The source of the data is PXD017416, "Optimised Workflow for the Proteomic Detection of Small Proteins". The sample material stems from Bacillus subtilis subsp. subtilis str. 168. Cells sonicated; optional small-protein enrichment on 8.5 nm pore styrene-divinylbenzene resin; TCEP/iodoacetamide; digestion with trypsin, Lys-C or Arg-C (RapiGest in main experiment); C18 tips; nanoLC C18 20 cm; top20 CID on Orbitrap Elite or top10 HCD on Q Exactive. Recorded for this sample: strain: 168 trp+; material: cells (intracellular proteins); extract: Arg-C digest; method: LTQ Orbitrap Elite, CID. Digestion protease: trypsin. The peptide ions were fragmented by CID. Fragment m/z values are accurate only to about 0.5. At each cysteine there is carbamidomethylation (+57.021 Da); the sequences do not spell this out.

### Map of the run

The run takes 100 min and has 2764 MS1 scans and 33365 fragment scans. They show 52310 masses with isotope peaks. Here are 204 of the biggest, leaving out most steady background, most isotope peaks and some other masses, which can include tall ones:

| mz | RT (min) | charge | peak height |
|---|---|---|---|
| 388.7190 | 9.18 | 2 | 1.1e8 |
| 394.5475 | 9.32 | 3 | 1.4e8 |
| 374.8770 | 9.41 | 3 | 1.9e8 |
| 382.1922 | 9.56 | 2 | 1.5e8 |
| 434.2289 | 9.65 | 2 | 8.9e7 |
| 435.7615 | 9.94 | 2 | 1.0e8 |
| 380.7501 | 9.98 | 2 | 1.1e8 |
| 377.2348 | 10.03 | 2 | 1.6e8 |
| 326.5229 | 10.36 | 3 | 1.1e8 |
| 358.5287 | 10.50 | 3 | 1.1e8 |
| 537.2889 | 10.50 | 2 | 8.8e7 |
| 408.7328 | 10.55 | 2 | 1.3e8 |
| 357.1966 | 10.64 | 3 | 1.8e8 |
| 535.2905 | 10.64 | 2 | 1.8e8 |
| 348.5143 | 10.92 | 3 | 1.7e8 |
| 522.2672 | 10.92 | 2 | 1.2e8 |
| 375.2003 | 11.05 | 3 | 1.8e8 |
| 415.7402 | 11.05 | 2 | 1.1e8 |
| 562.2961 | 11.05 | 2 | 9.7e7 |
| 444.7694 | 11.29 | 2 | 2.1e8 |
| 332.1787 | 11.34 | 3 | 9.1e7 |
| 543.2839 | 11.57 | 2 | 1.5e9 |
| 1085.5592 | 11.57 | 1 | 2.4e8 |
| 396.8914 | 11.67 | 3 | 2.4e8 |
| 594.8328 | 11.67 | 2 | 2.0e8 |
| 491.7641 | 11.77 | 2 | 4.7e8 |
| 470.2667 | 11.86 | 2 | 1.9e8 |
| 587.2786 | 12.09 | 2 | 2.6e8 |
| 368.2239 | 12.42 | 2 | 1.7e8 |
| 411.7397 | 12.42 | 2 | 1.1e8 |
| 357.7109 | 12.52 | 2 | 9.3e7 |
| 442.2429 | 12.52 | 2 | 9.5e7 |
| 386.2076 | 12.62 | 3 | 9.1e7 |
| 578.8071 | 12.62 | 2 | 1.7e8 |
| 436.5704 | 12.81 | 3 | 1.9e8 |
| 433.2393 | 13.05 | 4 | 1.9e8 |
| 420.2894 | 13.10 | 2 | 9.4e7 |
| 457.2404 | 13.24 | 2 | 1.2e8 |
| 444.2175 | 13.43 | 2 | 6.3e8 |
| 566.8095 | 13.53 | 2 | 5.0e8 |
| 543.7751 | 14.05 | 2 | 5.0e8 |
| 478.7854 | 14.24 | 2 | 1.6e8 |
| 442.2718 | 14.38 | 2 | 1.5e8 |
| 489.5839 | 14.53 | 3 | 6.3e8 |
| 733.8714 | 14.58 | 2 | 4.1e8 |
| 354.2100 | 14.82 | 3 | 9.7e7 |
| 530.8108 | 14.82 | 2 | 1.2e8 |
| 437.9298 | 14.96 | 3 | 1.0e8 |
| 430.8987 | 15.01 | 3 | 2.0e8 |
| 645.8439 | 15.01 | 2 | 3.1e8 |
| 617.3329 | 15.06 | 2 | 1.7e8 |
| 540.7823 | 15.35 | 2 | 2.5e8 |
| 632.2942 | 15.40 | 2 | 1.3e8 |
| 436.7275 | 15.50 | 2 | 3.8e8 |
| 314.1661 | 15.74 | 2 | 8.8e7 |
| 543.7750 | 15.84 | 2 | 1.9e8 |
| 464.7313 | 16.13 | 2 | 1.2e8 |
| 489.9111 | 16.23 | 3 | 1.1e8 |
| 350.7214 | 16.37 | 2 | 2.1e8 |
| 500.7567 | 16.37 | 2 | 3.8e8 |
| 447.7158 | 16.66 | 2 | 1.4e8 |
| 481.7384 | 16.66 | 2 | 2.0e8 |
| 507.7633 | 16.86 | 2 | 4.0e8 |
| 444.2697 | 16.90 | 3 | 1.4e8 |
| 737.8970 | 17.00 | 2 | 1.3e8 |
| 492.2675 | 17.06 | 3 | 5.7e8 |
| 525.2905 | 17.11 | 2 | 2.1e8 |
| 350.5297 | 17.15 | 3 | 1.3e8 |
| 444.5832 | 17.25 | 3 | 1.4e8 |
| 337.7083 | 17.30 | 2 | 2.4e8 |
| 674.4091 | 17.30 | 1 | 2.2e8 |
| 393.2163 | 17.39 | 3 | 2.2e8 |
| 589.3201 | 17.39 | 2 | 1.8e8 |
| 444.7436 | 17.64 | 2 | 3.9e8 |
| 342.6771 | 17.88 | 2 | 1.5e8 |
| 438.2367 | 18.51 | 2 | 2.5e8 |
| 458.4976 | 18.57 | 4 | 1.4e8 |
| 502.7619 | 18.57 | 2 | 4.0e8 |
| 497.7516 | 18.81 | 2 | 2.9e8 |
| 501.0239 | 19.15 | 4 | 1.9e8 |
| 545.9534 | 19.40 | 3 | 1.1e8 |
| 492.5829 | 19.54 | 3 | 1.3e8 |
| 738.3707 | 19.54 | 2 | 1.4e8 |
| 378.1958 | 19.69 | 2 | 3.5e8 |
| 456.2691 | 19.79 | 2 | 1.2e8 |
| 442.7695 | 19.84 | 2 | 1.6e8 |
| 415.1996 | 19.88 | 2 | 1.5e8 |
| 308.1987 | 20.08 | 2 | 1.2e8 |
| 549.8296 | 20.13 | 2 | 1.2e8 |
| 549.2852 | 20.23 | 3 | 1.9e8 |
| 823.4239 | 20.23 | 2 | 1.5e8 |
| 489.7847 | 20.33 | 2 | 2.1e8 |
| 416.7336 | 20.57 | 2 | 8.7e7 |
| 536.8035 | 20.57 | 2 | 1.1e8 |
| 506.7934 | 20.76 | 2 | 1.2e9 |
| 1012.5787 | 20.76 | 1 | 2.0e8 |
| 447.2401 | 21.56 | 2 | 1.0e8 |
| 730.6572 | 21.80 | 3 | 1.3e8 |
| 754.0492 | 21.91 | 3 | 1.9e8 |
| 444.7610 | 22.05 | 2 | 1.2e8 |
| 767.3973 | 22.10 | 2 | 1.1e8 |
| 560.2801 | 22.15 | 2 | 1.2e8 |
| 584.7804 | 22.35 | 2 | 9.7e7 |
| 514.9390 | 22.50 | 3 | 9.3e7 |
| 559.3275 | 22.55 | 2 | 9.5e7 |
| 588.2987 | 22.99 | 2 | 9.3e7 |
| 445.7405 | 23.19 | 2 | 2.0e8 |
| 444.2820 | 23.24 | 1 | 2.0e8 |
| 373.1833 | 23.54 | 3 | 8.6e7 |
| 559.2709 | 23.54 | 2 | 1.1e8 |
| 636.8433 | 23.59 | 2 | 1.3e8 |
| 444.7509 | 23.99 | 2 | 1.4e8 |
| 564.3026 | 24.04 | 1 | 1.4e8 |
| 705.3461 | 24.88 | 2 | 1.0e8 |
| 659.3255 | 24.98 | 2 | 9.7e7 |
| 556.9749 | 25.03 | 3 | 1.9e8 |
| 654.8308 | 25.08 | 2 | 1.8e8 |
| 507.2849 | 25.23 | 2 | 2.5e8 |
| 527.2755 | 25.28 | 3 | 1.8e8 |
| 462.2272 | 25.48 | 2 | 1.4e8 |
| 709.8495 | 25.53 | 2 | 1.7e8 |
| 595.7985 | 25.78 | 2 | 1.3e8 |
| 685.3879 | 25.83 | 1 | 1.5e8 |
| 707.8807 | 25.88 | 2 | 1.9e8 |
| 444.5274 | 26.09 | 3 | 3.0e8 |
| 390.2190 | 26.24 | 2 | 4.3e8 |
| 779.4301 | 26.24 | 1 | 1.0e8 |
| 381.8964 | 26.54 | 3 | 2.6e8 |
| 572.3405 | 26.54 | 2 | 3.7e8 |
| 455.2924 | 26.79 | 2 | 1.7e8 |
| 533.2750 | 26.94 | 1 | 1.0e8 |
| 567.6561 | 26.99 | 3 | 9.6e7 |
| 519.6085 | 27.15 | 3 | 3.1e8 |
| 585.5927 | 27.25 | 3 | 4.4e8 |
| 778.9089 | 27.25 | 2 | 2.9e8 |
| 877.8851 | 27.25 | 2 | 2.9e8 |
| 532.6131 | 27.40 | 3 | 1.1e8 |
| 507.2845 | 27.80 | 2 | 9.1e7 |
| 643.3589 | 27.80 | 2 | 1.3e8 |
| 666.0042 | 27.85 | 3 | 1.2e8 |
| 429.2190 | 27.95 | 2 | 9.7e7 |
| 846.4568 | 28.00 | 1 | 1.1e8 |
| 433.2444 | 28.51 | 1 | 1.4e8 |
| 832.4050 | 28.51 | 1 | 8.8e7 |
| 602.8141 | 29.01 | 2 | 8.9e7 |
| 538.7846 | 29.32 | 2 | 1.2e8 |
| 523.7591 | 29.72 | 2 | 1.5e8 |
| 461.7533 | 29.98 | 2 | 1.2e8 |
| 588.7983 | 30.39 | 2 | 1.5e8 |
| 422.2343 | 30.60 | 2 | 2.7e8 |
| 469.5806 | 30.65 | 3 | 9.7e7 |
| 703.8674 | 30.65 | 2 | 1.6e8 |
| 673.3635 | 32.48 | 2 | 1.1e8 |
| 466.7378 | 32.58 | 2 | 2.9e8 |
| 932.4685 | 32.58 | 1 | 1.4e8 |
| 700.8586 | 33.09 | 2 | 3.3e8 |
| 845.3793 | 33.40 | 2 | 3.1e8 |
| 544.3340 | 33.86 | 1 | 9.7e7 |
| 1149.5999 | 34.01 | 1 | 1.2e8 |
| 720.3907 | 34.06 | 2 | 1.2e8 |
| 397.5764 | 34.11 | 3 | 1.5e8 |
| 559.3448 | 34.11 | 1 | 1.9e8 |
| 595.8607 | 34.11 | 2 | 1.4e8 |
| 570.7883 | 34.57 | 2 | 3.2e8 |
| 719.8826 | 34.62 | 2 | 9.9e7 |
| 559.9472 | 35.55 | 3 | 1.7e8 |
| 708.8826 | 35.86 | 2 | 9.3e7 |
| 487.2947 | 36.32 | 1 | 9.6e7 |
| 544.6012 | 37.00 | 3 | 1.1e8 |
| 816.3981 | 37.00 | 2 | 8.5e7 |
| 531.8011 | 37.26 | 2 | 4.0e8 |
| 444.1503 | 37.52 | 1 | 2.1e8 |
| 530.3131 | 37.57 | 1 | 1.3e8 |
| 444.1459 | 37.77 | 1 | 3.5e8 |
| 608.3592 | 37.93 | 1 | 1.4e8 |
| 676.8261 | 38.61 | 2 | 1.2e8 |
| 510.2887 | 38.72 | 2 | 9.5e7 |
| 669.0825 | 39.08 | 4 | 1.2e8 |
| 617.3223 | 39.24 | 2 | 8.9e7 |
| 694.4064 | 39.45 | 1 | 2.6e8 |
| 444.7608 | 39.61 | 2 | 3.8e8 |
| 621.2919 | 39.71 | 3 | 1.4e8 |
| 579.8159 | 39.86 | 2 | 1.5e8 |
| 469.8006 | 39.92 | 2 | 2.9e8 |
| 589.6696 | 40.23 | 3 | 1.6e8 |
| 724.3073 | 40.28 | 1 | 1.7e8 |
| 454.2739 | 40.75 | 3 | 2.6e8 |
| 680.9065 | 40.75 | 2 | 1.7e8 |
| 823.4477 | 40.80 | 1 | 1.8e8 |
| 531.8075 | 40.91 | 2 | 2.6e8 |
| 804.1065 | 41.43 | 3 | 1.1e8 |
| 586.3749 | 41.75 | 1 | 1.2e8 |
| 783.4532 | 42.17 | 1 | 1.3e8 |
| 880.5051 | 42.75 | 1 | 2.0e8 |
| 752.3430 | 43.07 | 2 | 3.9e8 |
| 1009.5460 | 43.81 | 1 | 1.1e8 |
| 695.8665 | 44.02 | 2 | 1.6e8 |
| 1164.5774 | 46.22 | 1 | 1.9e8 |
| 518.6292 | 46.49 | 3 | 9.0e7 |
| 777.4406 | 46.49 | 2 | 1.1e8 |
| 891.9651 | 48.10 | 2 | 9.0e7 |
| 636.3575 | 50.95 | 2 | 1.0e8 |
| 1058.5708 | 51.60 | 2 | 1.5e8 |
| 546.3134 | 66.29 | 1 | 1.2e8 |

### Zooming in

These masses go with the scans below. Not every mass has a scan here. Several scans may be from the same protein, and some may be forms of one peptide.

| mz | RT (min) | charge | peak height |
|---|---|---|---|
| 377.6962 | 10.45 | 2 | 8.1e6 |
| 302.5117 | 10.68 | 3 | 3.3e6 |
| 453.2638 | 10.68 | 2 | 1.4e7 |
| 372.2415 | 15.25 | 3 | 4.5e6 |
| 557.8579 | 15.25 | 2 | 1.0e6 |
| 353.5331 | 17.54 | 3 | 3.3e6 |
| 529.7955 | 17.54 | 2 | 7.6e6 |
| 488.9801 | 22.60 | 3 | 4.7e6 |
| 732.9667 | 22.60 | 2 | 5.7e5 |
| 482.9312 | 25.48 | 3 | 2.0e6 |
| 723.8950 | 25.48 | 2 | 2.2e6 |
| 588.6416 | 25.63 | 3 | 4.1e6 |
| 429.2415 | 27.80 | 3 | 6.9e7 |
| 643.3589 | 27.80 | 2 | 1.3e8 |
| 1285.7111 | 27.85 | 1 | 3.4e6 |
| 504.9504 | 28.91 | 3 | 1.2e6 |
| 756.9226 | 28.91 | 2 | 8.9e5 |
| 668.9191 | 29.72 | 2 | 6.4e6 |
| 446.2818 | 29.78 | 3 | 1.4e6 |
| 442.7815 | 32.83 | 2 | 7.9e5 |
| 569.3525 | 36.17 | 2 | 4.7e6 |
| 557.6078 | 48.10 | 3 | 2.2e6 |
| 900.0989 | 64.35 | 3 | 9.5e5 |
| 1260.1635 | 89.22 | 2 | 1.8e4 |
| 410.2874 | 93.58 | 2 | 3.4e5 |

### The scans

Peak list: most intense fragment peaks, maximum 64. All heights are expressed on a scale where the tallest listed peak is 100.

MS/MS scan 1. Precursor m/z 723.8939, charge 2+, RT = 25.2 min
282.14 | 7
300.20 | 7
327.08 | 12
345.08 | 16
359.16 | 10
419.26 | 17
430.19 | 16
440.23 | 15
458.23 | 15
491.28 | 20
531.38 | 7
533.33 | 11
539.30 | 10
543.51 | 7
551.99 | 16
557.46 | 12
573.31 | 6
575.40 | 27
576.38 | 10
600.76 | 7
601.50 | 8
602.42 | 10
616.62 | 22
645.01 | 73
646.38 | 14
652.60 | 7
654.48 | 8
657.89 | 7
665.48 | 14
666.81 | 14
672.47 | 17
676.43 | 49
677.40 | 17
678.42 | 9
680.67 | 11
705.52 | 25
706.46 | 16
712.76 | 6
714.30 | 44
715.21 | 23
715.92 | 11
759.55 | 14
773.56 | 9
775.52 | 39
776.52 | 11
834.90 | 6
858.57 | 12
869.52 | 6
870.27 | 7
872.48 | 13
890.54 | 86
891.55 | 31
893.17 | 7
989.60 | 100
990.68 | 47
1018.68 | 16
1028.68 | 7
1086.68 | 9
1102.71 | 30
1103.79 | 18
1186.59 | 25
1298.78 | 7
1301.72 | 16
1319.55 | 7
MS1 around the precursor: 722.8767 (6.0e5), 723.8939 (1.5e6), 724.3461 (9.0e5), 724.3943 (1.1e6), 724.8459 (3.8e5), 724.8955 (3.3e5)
Possible sequences:
  SAGEIVDVTGVSKGK - 99%
From: Large ribosomal subunit protein uL3 (rplC, P42920)
Peak labels: 419.26 = y4; 575.40 = y6; 676.43 = y7; 775.52 = y8; 890.54 = y9; 989.60 = y10; 1102.71 = y11; 551.99 = y11 2+; 616.62 = y12 2+; 645.01 = y13 2+; 680.67 = y14 2+; 345.08 = b4; 458.23 = b5; 672.47 = b7; 872.48 = b9; 1028.68 = b11; 327.08 = b4-H2O; 440.23 = b5-H2O; 539.30 = b6-H2O; 654.48 = b7-H2O; 430.19 = a5; 557.46 = b6 or y6-H2O; 576.38 = y6 isotope; 677.40 = y7 isotope; 776.52 = y8 isotope; 891.55 = y9 isotope; 990.68 = y10 isotope; 1103.79 = y11 isotope

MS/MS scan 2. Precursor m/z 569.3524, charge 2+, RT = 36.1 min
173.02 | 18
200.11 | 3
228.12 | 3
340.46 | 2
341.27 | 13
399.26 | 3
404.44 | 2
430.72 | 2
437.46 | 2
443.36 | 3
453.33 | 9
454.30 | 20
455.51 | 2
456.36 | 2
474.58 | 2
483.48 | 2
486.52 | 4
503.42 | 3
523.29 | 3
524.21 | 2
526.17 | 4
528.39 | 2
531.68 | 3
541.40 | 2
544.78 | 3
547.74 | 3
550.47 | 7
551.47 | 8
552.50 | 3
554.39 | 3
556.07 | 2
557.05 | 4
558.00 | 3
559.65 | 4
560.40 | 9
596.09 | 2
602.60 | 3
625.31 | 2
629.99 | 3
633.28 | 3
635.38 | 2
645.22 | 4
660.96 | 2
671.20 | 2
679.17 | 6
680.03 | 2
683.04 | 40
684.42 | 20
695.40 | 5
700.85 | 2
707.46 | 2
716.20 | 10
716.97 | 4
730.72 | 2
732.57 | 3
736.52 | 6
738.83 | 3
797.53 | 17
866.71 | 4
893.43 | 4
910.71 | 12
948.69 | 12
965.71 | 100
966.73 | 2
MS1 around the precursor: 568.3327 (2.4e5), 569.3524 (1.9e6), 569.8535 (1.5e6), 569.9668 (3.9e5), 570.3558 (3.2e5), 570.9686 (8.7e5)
Possible sequences:
  NLLLIKGNVPG - 99%
From: Large ribosomal subunit protein uL3 (rplC, P42920)
Peak labels: 173.02 = y2; 443.36 = y5; 684.42 = y7; 797.53 = y8; 910.71 = y9; 228.12 = b2; 341.27 = b3; 454.30 = b4; 695.40 = b6; 866.71 = b8; 965.71 = b9; 554.39 = y6-NH3; 550.47 = b5-NH3; 948.69 = b9-NH3; 200.11 = a2; 560.40 = prec-H2O 2+; 966.73 = b9 isotope

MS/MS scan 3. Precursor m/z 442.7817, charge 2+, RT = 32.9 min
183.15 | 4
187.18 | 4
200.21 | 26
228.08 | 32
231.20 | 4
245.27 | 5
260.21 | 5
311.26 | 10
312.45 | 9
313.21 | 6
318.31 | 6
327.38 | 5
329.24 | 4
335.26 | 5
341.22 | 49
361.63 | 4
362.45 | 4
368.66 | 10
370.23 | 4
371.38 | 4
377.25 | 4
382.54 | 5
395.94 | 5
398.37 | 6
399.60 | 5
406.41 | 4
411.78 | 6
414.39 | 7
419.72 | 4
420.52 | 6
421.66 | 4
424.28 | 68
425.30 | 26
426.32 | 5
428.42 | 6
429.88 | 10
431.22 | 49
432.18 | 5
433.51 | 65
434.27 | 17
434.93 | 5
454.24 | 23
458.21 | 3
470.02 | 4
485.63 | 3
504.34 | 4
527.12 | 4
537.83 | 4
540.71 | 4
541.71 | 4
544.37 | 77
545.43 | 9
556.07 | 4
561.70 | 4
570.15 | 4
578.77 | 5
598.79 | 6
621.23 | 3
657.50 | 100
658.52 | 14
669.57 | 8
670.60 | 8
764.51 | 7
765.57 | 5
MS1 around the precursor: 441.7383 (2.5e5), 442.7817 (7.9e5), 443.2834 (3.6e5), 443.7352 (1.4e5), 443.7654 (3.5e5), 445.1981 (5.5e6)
Compared with scan 2, this peptide measures about 253.14 Da lighter. Shared peaks include scan 2's b2, b3 and b4. Shifted by that mass: that scan's y7 to 431.22 (y4 here), y8 to 544.37 (y5 here), y9 to 657.50 (y6 here).
Possible sequences:
  NLLLIKGN - 95%
From: Large ribosomal subunit protein uL3 (rplC, P42920)
Peak labels: 318.31 = y3; 431.22 = y4; 544.37 = y5; 657.50 = y6; 228.08 = b2; 341.22 = b3; 454.24 = b4; 200.21 = a2; 433.51 = prec-H2O 2+; 432.18 = y4 isotope; 545.43 = y5 isotope; 658.52 = y6 isotope

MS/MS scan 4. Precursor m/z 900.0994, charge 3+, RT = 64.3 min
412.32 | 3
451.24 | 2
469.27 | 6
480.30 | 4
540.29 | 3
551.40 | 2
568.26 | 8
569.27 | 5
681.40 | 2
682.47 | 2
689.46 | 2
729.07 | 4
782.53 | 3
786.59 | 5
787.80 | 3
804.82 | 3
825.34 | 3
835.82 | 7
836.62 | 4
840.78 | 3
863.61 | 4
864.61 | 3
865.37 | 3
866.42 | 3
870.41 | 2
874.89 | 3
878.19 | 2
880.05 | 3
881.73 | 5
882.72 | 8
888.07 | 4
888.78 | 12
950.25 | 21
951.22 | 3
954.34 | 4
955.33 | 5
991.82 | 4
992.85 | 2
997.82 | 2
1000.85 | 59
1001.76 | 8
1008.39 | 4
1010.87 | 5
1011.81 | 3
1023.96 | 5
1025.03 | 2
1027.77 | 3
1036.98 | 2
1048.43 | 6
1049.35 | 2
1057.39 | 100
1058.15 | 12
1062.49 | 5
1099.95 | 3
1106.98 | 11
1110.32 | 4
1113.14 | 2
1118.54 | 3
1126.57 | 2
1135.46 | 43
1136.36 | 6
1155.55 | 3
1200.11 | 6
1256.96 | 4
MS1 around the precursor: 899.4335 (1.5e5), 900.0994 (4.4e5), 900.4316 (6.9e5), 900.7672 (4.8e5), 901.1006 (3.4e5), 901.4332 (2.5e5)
Possible sequences:
  EGNEGVLTVEVDAETFKTALDDAFK - 99%
From: Trigger factor (tig, P80698)
Peak labels: 480.30 = y4; 1155.55 = y10; 950.25 = y17 2+; 1000.85 = y18 2+; 1057.39 = y19 2+; 1106.98 = y20 2+; 1135.46 = y21 2+; 568.26 = b6-H2O

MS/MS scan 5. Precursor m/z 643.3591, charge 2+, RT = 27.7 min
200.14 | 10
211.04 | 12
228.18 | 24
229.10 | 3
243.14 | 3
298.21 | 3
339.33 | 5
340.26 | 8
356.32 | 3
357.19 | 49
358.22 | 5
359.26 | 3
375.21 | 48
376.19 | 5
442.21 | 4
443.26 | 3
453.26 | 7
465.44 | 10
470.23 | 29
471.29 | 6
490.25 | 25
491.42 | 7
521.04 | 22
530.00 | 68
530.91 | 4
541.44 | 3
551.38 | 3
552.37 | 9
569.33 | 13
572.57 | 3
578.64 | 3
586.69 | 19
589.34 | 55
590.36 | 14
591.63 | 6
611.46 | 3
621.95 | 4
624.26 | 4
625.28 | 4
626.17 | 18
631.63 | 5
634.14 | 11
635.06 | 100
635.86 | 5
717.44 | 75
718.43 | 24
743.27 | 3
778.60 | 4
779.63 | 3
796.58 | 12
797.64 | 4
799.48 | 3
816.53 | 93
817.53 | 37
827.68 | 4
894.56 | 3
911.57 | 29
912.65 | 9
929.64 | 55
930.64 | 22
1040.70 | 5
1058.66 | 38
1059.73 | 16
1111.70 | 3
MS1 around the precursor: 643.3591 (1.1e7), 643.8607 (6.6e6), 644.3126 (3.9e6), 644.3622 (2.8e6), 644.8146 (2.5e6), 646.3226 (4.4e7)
Possible sequences:
  NLEIVKVDAER - 99%
From: Large ribosomal subunit protein uL3 (rplC, P42920)
Peak labels: 375.21 = y3; 490.25 = y4; 589.34 = y5; 717.44 = y6; 816.53 = y7; 929.64 = y8; 465.44 = y8 2+; 1058.66 = y9; 530.00 = y9 2+; 586.69 = y10 2+; 228.18 = b2; 357.19 = b3; 470.23 = b4; 569.33 = b5; 796.58 = b7; 911.57 = b8; 1111.70 = b10; 799.48 = y7-NH3; 1040.70 = y9-H2O; 521.04 = y9-H2O 2+; 211.04 = b2-NH3; 339.33 = b3-H2O; 340.26 = b3-NH3; 453.26 = b4-NH3; 551.38 = b5-H2O; 552.37 = b5-NH3; 778.60 = b7-H2O; 894.56 = b8-NH3; 200.14 = a2; 541.44 = a5; 376.19 = y3 isotope; 471.29 = b4 isotope; 491.42 = y4 isotope; 590.36 = y5 isotope; 718.43 = y6 isotope; 797.64 = b7 isotope; 817.53 = y7 isotope; 912.65 = b8 isotope; 930.64 = y8 isotope; 1059.73 = y9 isotope

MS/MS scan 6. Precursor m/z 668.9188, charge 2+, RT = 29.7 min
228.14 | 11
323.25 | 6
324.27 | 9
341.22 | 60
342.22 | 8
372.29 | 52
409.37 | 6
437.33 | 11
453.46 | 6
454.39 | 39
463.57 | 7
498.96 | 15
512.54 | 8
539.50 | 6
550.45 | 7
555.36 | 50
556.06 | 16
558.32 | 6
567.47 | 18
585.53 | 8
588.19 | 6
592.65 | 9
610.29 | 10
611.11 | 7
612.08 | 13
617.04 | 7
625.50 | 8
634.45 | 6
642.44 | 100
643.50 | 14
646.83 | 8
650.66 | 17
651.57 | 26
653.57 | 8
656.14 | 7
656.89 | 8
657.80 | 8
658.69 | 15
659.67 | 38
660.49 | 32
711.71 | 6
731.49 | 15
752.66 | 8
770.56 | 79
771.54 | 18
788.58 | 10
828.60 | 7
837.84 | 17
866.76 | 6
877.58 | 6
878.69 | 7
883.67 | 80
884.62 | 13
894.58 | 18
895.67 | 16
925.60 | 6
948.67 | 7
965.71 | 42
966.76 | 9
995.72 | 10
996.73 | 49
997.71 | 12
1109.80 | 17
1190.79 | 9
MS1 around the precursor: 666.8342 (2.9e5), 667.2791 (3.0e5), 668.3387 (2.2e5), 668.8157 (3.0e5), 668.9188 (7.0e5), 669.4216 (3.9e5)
Relative to scan 2, this peptide measures about 199.13 Da heavier. The peaks in common include scan 2's b2, b3, b4, b8 and b9. Moved by the same mass: that scan's y2 to 372.29 (y4 here), y5 to 642.44 (y7 here), y7 to 883.67 (y9 here), y8 to 996.73 (y10 here), y9 to 1109.80 (y11 here).
Possible sequences:
  NLLLIKGNVPGAK - 99%
From: Large ribosomal subunit protein uL3 (rplC, P42920)
Peak labels: 372.29 = y4; 585.53 = y6; 642.44 = y7; 770.56 = y8; 883.67 = y9; 996.73 = y10; 498.96 = y10 2+; 1109.80 = y11; 555.36 = y11 2+; 612.08 = y12 2+; 228.14 = b2; 341.22 = b3; 454.39 = b4; 567.47 = b5; 752.66 = b7; 866.76 = b8; 965.71 = b9; 1190.79 = b12; 453.46 = y5-H2O; 625.50 = y7-NH3; 323.25 = b3-H2O; 324.27 = b3-NH3; 437.33 = b4-NH3; 550.45 = b5-NH3; 948.67 = b9-NH3; 539.50 = a5; 659.67 = prec-H2O 2+; 643.50 = y7 isotope; 771.54 = y8 isotope; 884.62 = y9 isotope; 966.76 = b9 isotope; 997.71 = y10 isotope

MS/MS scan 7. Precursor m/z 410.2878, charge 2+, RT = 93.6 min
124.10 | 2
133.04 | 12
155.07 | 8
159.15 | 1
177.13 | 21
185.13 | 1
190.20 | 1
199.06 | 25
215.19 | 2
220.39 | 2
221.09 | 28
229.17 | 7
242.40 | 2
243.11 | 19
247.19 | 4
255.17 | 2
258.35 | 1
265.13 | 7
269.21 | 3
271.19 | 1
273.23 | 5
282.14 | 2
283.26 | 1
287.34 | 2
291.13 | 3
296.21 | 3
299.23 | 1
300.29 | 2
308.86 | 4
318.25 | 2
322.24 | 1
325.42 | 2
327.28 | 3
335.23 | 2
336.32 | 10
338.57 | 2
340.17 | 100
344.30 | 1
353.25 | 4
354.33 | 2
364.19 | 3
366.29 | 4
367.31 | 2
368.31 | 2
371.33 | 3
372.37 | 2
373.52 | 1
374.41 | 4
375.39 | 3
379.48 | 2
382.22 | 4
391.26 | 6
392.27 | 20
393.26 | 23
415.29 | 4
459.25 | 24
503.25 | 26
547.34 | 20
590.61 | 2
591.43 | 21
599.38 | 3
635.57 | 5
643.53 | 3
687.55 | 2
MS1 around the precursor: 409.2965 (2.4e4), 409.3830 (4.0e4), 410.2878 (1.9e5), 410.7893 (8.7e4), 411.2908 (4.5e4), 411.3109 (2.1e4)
Possible sequences: no peptide assigned

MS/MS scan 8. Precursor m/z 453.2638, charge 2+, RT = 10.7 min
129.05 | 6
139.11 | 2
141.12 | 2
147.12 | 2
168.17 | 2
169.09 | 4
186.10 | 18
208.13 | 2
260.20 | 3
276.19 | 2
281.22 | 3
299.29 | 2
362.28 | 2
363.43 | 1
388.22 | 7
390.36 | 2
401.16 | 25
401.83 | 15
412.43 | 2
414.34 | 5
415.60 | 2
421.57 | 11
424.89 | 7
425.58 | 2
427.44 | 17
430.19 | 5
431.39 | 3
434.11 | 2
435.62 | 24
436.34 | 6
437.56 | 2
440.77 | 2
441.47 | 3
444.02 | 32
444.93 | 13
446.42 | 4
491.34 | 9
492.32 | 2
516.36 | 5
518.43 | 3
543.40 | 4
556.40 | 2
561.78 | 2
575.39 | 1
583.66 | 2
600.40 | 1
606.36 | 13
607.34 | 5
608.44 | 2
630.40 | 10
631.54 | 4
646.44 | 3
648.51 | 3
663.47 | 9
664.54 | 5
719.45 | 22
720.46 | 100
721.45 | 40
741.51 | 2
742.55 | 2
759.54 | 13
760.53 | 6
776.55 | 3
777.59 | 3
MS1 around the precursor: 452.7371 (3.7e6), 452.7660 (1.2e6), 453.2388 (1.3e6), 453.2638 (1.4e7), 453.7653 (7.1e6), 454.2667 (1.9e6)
Possible sequences:
  GKGFQGAIK - 99%
From: Large ribosomal subunit protein uL3 (rplC, P42920)
Peak labels: 260.20 = y2; 388.22 = y4; 516.36 = y5; 663.47 = y6; 720.46 = y7; 424.89 = y8 2+; 186.10 = b2; 518.43 = b5; 759.54 = b8; 129.05 = y1-H2O; 169.09 = b2-NH3; 444.02 = prec-H2O 2+; 664.54 = y6 isotope; 721.45 = y7 isotope; 760.53 = b8 isotope

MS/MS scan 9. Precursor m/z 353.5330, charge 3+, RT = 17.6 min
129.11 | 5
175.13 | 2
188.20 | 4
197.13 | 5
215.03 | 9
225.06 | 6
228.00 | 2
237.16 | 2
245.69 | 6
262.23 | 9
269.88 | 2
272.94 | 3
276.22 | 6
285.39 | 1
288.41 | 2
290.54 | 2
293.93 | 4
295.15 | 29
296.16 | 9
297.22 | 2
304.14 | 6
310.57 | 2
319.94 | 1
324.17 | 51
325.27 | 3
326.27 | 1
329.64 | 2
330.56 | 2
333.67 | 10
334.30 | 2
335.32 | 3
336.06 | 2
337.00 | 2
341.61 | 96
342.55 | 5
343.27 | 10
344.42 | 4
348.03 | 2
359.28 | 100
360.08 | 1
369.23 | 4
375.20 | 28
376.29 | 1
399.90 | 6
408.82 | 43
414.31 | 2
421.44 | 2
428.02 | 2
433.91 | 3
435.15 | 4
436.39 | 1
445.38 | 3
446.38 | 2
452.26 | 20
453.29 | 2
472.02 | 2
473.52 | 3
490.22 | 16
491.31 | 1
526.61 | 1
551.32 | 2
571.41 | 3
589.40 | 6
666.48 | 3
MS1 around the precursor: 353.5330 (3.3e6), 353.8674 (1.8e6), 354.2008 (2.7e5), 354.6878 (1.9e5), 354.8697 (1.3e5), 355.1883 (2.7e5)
Compared with scan 5, the neutral mass is about 227.13 Da lighter. The peaks in common include that scan's y3, y4 and y5.
Possible sequences:
  EIVKVDAER - 99%
From: Large ribosomal subunit protein uL3 (rplC, P42920)
Peak labels: 175.13 = y1; 304.14 = y2; 375.20 = y3; 490.22 = y4; 245.69 = y4 2+; 589.40 = y5; 295.15 = y5 2+; 359.28 = y6 2+; 408.82 = y7 2+; 324.17 = b3-H2O; 452.26 = b4-H2O; 333.67 = b6-H2O 2+; 376.29 = y3 isotope; 491.31 = y4 isotope

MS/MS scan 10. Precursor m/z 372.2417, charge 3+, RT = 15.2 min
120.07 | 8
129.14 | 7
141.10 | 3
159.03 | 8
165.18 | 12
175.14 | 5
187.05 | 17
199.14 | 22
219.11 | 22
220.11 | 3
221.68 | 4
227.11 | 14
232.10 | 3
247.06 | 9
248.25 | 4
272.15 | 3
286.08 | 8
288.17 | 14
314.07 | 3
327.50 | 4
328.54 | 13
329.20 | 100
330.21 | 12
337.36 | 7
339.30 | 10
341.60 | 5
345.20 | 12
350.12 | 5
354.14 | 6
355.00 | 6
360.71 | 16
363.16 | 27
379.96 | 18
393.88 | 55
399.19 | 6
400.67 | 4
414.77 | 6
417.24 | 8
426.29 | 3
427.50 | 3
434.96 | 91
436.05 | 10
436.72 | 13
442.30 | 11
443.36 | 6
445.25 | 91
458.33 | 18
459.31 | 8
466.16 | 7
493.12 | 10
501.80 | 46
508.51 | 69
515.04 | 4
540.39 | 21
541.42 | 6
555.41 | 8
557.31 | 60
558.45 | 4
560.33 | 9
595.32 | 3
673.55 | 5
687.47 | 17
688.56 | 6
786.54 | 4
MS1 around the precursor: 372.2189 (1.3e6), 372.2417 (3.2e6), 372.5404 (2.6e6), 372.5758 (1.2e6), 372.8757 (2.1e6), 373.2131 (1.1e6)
Possible sequences:
  VFKGKLLPGR - 99%
From: Large ribosomal subunit protein uL3 (rplC, P42920)
Peak labels: 175.14 = y1; 232.10 = y2; 329.20 = y3; 165.18 = y3 2+; 442.30 = y4; 555.41 = y5; 434.96 = y8 2+; 508.51 = y9 2+; 339.30 = y9 3+; 247.06 = b2; 560.33 = b5; 673.55 = b6; 337.36 = b6 2+; 786.54 = b7; 393.88 = b7 2+; 219.11 = a2; 120.07 = imm. F

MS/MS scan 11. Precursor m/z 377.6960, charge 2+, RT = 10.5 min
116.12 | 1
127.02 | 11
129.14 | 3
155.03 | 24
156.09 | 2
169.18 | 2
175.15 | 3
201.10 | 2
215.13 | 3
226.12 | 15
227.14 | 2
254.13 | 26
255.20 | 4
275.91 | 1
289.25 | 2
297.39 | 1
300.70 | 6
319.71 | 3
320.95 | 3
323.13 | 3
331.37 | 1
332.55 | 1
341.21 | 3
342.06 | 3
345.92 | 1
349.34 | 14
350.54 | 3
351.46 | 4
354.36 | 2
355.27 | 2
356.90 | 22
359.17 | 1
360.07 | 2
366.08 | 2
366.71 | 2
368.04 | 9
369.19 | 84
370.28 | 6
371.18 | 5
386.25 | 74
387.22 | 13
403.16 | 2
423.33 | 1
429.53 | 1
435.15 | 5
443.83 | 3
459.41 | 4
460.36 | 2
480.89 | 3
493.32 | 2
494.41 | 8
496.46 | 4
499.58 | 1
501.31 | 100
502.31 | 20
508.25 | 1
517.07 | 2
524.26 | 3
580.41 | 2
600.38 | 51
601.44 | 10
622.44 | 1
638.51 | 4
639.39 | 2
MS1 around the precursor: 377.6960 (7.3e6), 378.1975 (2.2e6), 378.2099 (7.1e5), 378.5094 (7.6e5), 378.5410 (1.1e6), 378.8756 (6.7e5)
Possible sequences:
  GPVDPNR - 99%
From: Large ribosomal subunit protein uL3 (rplC, P42920)
Peak labels: 175.15 = y1; 386.25 = y3; 501.31 = y4; 600.38 = y5; 300.70 = y5 2+; 349.34 = y6 2+; 155.03 = b2; 254.13 = b3; 580.41 = b6; 127.02 = a2; 226.12 = a3; 341.21 = a4; 387.22 = y3 isotope; 502.31 = y4 isotope; 601.44 = y5 isotope

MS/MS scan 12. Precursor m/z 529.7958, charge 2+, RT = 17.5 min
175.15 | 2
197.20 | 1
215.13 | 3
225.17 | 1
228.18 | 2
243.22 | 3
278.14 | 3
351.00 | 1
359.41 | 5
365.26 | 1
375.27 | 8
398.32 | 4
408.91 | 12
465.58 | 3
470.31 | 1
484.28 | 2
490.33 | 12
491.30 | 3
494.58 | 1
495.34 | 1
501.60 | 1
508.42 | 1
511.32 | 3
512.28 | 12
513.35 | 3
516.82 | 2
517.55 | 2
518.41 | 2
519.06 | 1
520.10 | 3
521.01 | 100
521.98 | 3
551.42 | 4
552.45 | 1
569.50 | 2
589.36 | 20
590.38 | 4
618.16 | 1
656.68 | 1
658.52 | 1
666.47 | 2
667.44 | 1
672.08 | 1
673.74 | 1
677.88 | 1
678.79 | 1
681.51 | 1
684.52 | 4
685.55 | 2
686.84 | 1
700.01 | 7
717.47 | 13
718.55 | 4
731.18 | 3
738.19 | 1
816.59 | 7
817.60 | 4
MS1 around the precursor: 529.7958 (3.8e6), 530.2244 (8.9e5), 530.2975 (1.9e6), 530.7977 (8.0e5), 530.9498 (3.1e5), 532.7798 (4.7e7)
Same neutral mass as scan 9, in a different charge state and at about the same time. The peaks in common include that scan's y3, y4, y5, y6 2+ and y7 2+.
Possible sequences:
  EIVKVDAER - 99%
From: Large ribosomal subunit protein uL3 (rplC, P42920)
Peak labels: 375.27 = y3; 490.33 = y4; 589.36 = y5; 717.47 = y6; 359.41 = y6 2+; 816.59 = y7; 408.91 = y7 2+; 243.22 = b2; 684.52 = b6; 551.42 = b5-H2O; 666.47 = b6-H2O; 215.13 = a2; 521.01 = prec-H2O 2+; 491.30 = y4 isotope; 590.38 = y5 isotope; 685.55 = b6 isotope; 718.55 = y6 isotope; 817.60 = y7 isotope

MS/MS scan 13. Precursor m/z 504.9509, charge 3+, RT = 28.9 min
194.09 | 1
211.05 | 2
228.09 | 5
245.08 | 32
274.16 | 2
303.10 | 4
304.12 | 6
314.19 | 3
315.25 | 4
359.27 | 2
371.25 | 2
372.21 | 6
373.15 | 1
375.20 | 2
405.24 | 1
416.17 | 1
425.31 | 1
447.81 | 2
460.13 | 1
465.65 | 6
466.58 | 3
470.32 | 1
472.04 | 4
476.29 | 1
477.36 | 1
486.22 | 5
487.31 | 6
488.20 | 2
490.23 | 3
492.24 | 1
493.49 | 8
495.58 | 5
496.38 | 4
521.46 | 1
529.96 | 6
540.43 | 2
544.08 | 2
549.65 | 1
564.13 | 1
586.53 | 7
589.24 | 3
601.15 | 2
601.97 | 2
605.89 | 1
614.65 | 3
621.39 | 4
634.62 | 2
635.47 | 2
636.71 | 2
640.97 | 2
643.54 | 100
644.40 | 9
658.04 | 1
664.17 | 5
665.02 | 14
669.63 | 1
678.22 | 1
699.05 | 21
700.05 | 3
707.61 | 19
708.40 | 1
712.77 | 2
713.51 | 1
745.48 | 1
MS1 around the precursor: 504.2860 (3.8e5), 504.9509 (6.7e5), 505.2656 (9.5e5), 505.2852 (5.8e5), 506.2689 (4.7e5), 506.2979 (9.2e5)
Relative to scan 5, this peptide measures about 227.13 Da heavier. Recurring here: that scan's y4, y5, y9 2+ and y10 2+.
Possible sequences:
  VQNLEIVKVDAER - 99%
From: Large ribosomal subunit protein uL3 (rplC, P42920)
Peak labels: 304.12 = y2; 490.23 = y4; 589.24 = y5; 359.27 = y6 2+; 529.96 = y9 2+; 586.53 = y10 2+; 643.54 = y11 2+; 707.61 = y12 2+; 228.09 = b2; 211.05 = b2-NH3; 314.19 = a3

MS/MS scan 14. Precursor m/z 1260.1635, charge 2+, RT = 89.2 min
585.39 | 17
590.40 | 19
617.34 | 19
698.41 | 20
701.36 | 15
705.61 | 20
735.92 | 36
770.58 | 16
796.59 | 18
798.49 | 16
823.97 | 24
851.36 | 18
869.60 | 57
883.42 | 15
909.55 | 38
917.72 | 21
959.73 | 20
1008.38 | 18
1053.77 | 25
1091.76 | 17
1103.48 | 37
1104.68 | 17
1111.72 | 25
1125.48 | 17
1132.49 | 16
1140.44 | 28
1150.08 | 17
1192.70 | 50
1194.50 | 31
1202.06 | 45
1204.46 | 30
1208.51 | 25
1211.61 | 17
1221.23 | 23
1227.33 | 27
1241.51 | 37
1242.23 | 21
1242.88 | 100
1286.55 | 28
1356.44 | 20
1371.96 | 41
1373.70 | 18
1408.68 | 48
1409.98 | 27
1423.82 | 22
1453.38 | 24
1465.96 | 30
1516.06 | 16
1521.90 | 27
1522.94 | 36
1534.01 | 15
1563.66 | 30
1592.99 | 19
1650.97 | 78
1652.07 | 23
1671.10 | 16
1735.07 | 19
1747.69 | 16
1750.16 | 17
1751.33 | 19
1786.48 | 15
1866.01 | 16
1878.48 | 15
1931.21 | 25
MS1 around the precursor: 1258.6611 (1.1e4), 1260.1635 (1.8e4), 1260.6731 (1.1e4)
Possible sequences:
  EVGQEVKVEIFSAGEIVDVTGVSK - 90%
From: Large ribosomal subunit protein uL3 (rplC, P42920)
Peak labels: 590.40 = y6; 705.61 = y7; 917.72 = y9; 1408.68 = y14; 1521.90 = y15; 1650.97 = y16; 1053.77 = y20 2+; 770.58 = b7; 869.60 = b8; 1111.72 = b10; 1652.07 = y16 isotope

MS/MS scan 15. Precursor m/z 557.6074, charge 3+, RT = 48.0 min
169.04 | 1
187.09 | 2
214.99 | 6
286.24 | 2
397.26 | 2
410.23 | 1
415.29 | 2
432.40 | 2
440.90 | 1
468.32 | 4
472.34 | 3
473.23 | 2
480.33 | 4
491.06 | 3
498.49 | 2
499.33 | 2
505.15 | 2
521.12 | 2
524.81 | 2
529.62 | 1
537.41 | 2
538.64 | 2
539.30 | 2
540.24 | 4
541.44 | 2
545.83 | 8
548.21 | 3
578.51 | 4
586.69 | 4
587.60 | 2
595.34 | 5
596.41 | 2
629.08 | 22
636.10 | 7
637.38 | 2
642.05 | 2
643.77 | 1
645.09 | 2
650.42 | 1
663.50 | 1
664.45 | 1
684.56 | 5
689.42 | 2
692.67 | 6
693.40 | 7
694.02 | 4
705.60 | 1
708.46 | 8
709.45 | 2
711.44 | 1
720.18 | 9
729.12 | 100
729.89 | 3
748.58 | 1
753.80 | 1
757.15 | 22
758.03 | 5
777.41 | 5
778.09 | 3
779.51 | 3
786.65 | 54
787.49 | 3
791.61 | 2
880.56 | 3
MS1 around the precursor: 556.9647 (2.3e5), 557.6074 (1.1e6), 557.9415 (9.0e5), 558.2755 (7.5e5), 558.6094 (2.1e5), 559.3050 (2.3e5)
Possible sequences:
  VDAETFKTALDDAFK - 99%
From: Trigger factor (tig, P80698)
Peak labels: 480.33 = y4; 595.34 = y5; 708.46 = y6; 779.51 = y7; 880.56 = y8; 578.51 = y10 2+; 629.08 = y11 2+; 693.40 = y12 2+; 729.12 = y13 2+; 786.65 = y14 2+; 791.61 = b7; 689.42 = b13 2+; 720.18 = y13-H2O 2+; 397.26 = b4-H2O; 709.45 = y6 isotope

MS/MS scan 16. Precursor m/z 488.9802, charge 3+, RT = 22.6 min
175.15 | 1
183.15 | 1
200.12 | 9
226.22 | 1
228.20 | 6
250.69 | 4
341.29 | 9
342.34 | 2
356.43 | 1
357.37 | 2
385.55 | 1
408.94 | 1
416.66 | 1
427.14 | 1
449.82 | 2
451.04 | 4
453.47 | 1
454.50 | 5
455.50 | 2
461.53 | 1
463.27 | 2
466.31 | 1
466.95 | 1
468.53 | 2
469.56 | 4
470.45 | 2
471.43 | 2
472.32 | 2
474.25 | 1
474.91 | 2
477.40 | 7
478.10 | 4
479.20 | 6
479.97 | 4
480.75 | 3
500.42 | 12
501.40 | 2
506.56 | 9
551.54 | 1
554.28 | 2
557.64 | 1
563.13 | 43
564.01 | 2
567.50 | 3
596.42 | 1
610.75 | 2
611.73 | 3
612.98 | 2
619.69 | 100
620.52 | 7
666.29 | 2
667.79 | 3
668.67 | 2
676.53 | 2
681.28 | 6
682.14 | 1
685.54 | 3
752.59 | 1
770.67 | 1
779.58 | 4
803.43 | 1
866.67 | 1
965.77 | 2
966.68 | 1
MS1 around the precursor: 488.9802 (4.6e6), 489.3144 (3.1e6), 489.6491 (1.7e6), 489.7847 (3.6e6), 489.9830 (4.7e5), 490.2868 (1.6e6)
Compared with scan 6, this peptide measures about 128.10 Da heavier. Shared peaks include scan 6's b2, b3, b4, b5 and b9. Shifted by that mass, divided by the ion's charge: that scan's y4 to 500.42 (y5 here), y10 2+ to 563.13 (y11 2+ here), y11 2+ to 619.69 (y12 2+ here).
Possible sequences:
  NLLLIKGNVPGAKK - 99%
From: Large ribosomal subunit protein uL3 (rplC, P42920)
Peak labels: 500.42 = y5; 449.82 = y9 2+; 506.56 = y10 2+; 563.13 = y11 2+; 619.69 = y12 2+; 228.20 = b2; 341.29 = b3; 454.50 = b4; 567.50 = b5; 965.77 = b9; 200.12 = a2; 455.50 = b4 isotope; 501.40 = y5 isotope; 966.68 = b9 isotope

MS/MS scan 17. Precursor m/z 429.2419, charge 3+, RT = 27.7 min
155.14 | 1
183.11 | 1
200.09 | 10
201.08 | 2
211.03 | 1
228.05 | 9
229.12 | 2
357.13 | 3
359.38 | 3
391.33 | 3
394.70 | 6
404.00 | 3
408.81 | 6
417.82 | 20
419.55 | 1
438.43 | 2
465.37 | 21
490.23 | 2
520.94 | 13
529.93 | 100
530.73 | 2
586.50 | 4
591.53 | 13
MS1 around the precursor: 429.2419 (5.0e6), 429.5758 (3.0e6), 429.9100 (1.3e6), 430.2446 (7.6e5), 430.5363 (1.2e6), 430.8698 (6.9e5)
Same neutral mass as scan 5, in a different charge state and at about the same time. The peaks in common include that scan's b2, y4, y8 2+, y9 2+ and y10 2+.
Possible sequences:
  NLEIVKVDAER - 99%
From: Large ribosomal subunit protein uL3 (rplC, P42920)
Peak labels: 490.23 = y4; 359.38 = y6 2+; 408.81 = y7 2+; 465.37 = y8 2+; 529.93 = y9 2+; 586.50 = y10 2+; 391.33 = y10 3+; 228.05 = b2; 520.94 = y9-H2O 2+; 200.09 = a2

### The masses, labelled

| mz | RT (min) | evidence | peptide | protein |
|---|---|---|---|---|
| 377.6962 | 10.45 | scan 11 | GPVDPNR | rplC |
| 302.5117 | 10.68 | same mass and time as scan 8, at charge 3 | GKGFQGAIK | rplC |
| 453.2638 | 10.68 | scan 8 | GKGFQGAIK | rplC |
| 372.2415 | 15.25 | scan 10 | VFKGKLLPGR | rplC |
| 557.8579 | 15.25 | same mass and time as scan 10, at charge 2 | VFKGKLLPGR | rplC |
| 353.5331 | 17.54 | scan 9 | EIVKVDAER | rplC |
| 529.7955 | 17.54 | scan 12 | EIVKVDAER | rplC |
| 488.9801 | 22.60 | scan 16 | NLLLIKGNVPGAKK | rplC |
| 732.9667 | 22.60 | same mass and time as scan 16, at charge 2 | NLLLIKGNVPGAKK | rplC |
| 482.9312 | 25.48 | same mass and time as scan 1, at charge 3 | SAGEIVDVTGVSKGK | rplC |
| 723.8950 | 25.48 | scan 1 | SAGEIVDVTGVSKGK | rplC |
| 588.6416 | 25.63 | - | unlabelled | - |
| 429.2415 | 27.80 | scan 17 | NLEIVKVDAER | rplC |
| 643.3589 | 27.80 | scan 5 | NLEIVKVDAER | rplC |
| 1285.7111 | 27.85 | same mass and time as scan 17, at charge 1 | NLEIVKVDAER | rplC |
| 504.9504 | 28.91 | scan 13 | VQNLEIVKVDAER | rplC |
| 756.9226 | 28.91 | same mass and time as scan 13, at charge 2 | VQNLEIVKVDAER | rplC |
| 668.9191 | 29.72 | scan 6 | NLLLIKGNVPGAK | rplC |
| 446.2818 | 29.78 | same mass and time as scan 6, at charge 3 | NLLLIKGNVPGAK | rplC |
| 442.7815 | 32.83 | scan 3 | NLLLIKGN | rplC |
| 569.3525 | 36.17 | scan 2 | NLLLIKGNVPG | rplC |
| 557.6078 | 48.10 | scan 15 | VDAETFKTALDDAFK | tig |
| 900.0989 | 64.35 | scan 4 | EGNEGVLTVEVDAETFKTALDDAFK | tig |
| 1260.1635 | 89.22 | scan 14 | EVGQEVKVEIFSAGEIVDVTGVSK | rplC |
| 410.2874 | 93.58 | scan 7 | unlabelled | - |

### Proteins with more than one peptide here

- Scans 1, 2, 3, 5, 6, 8, 9, 10, 11, 12, 13, 14, 16 and 17: 12 peptides of Large ribosomal subunit protein uL3 (rplC, P42920). These scans cover residues 92-124, 147-163 and 171-197 of its 209 residues.
- Scans 4 and 15: 2 peptides of Trigger factor (tig, P80698). These scans cover residues 9-33 of its 424 residues.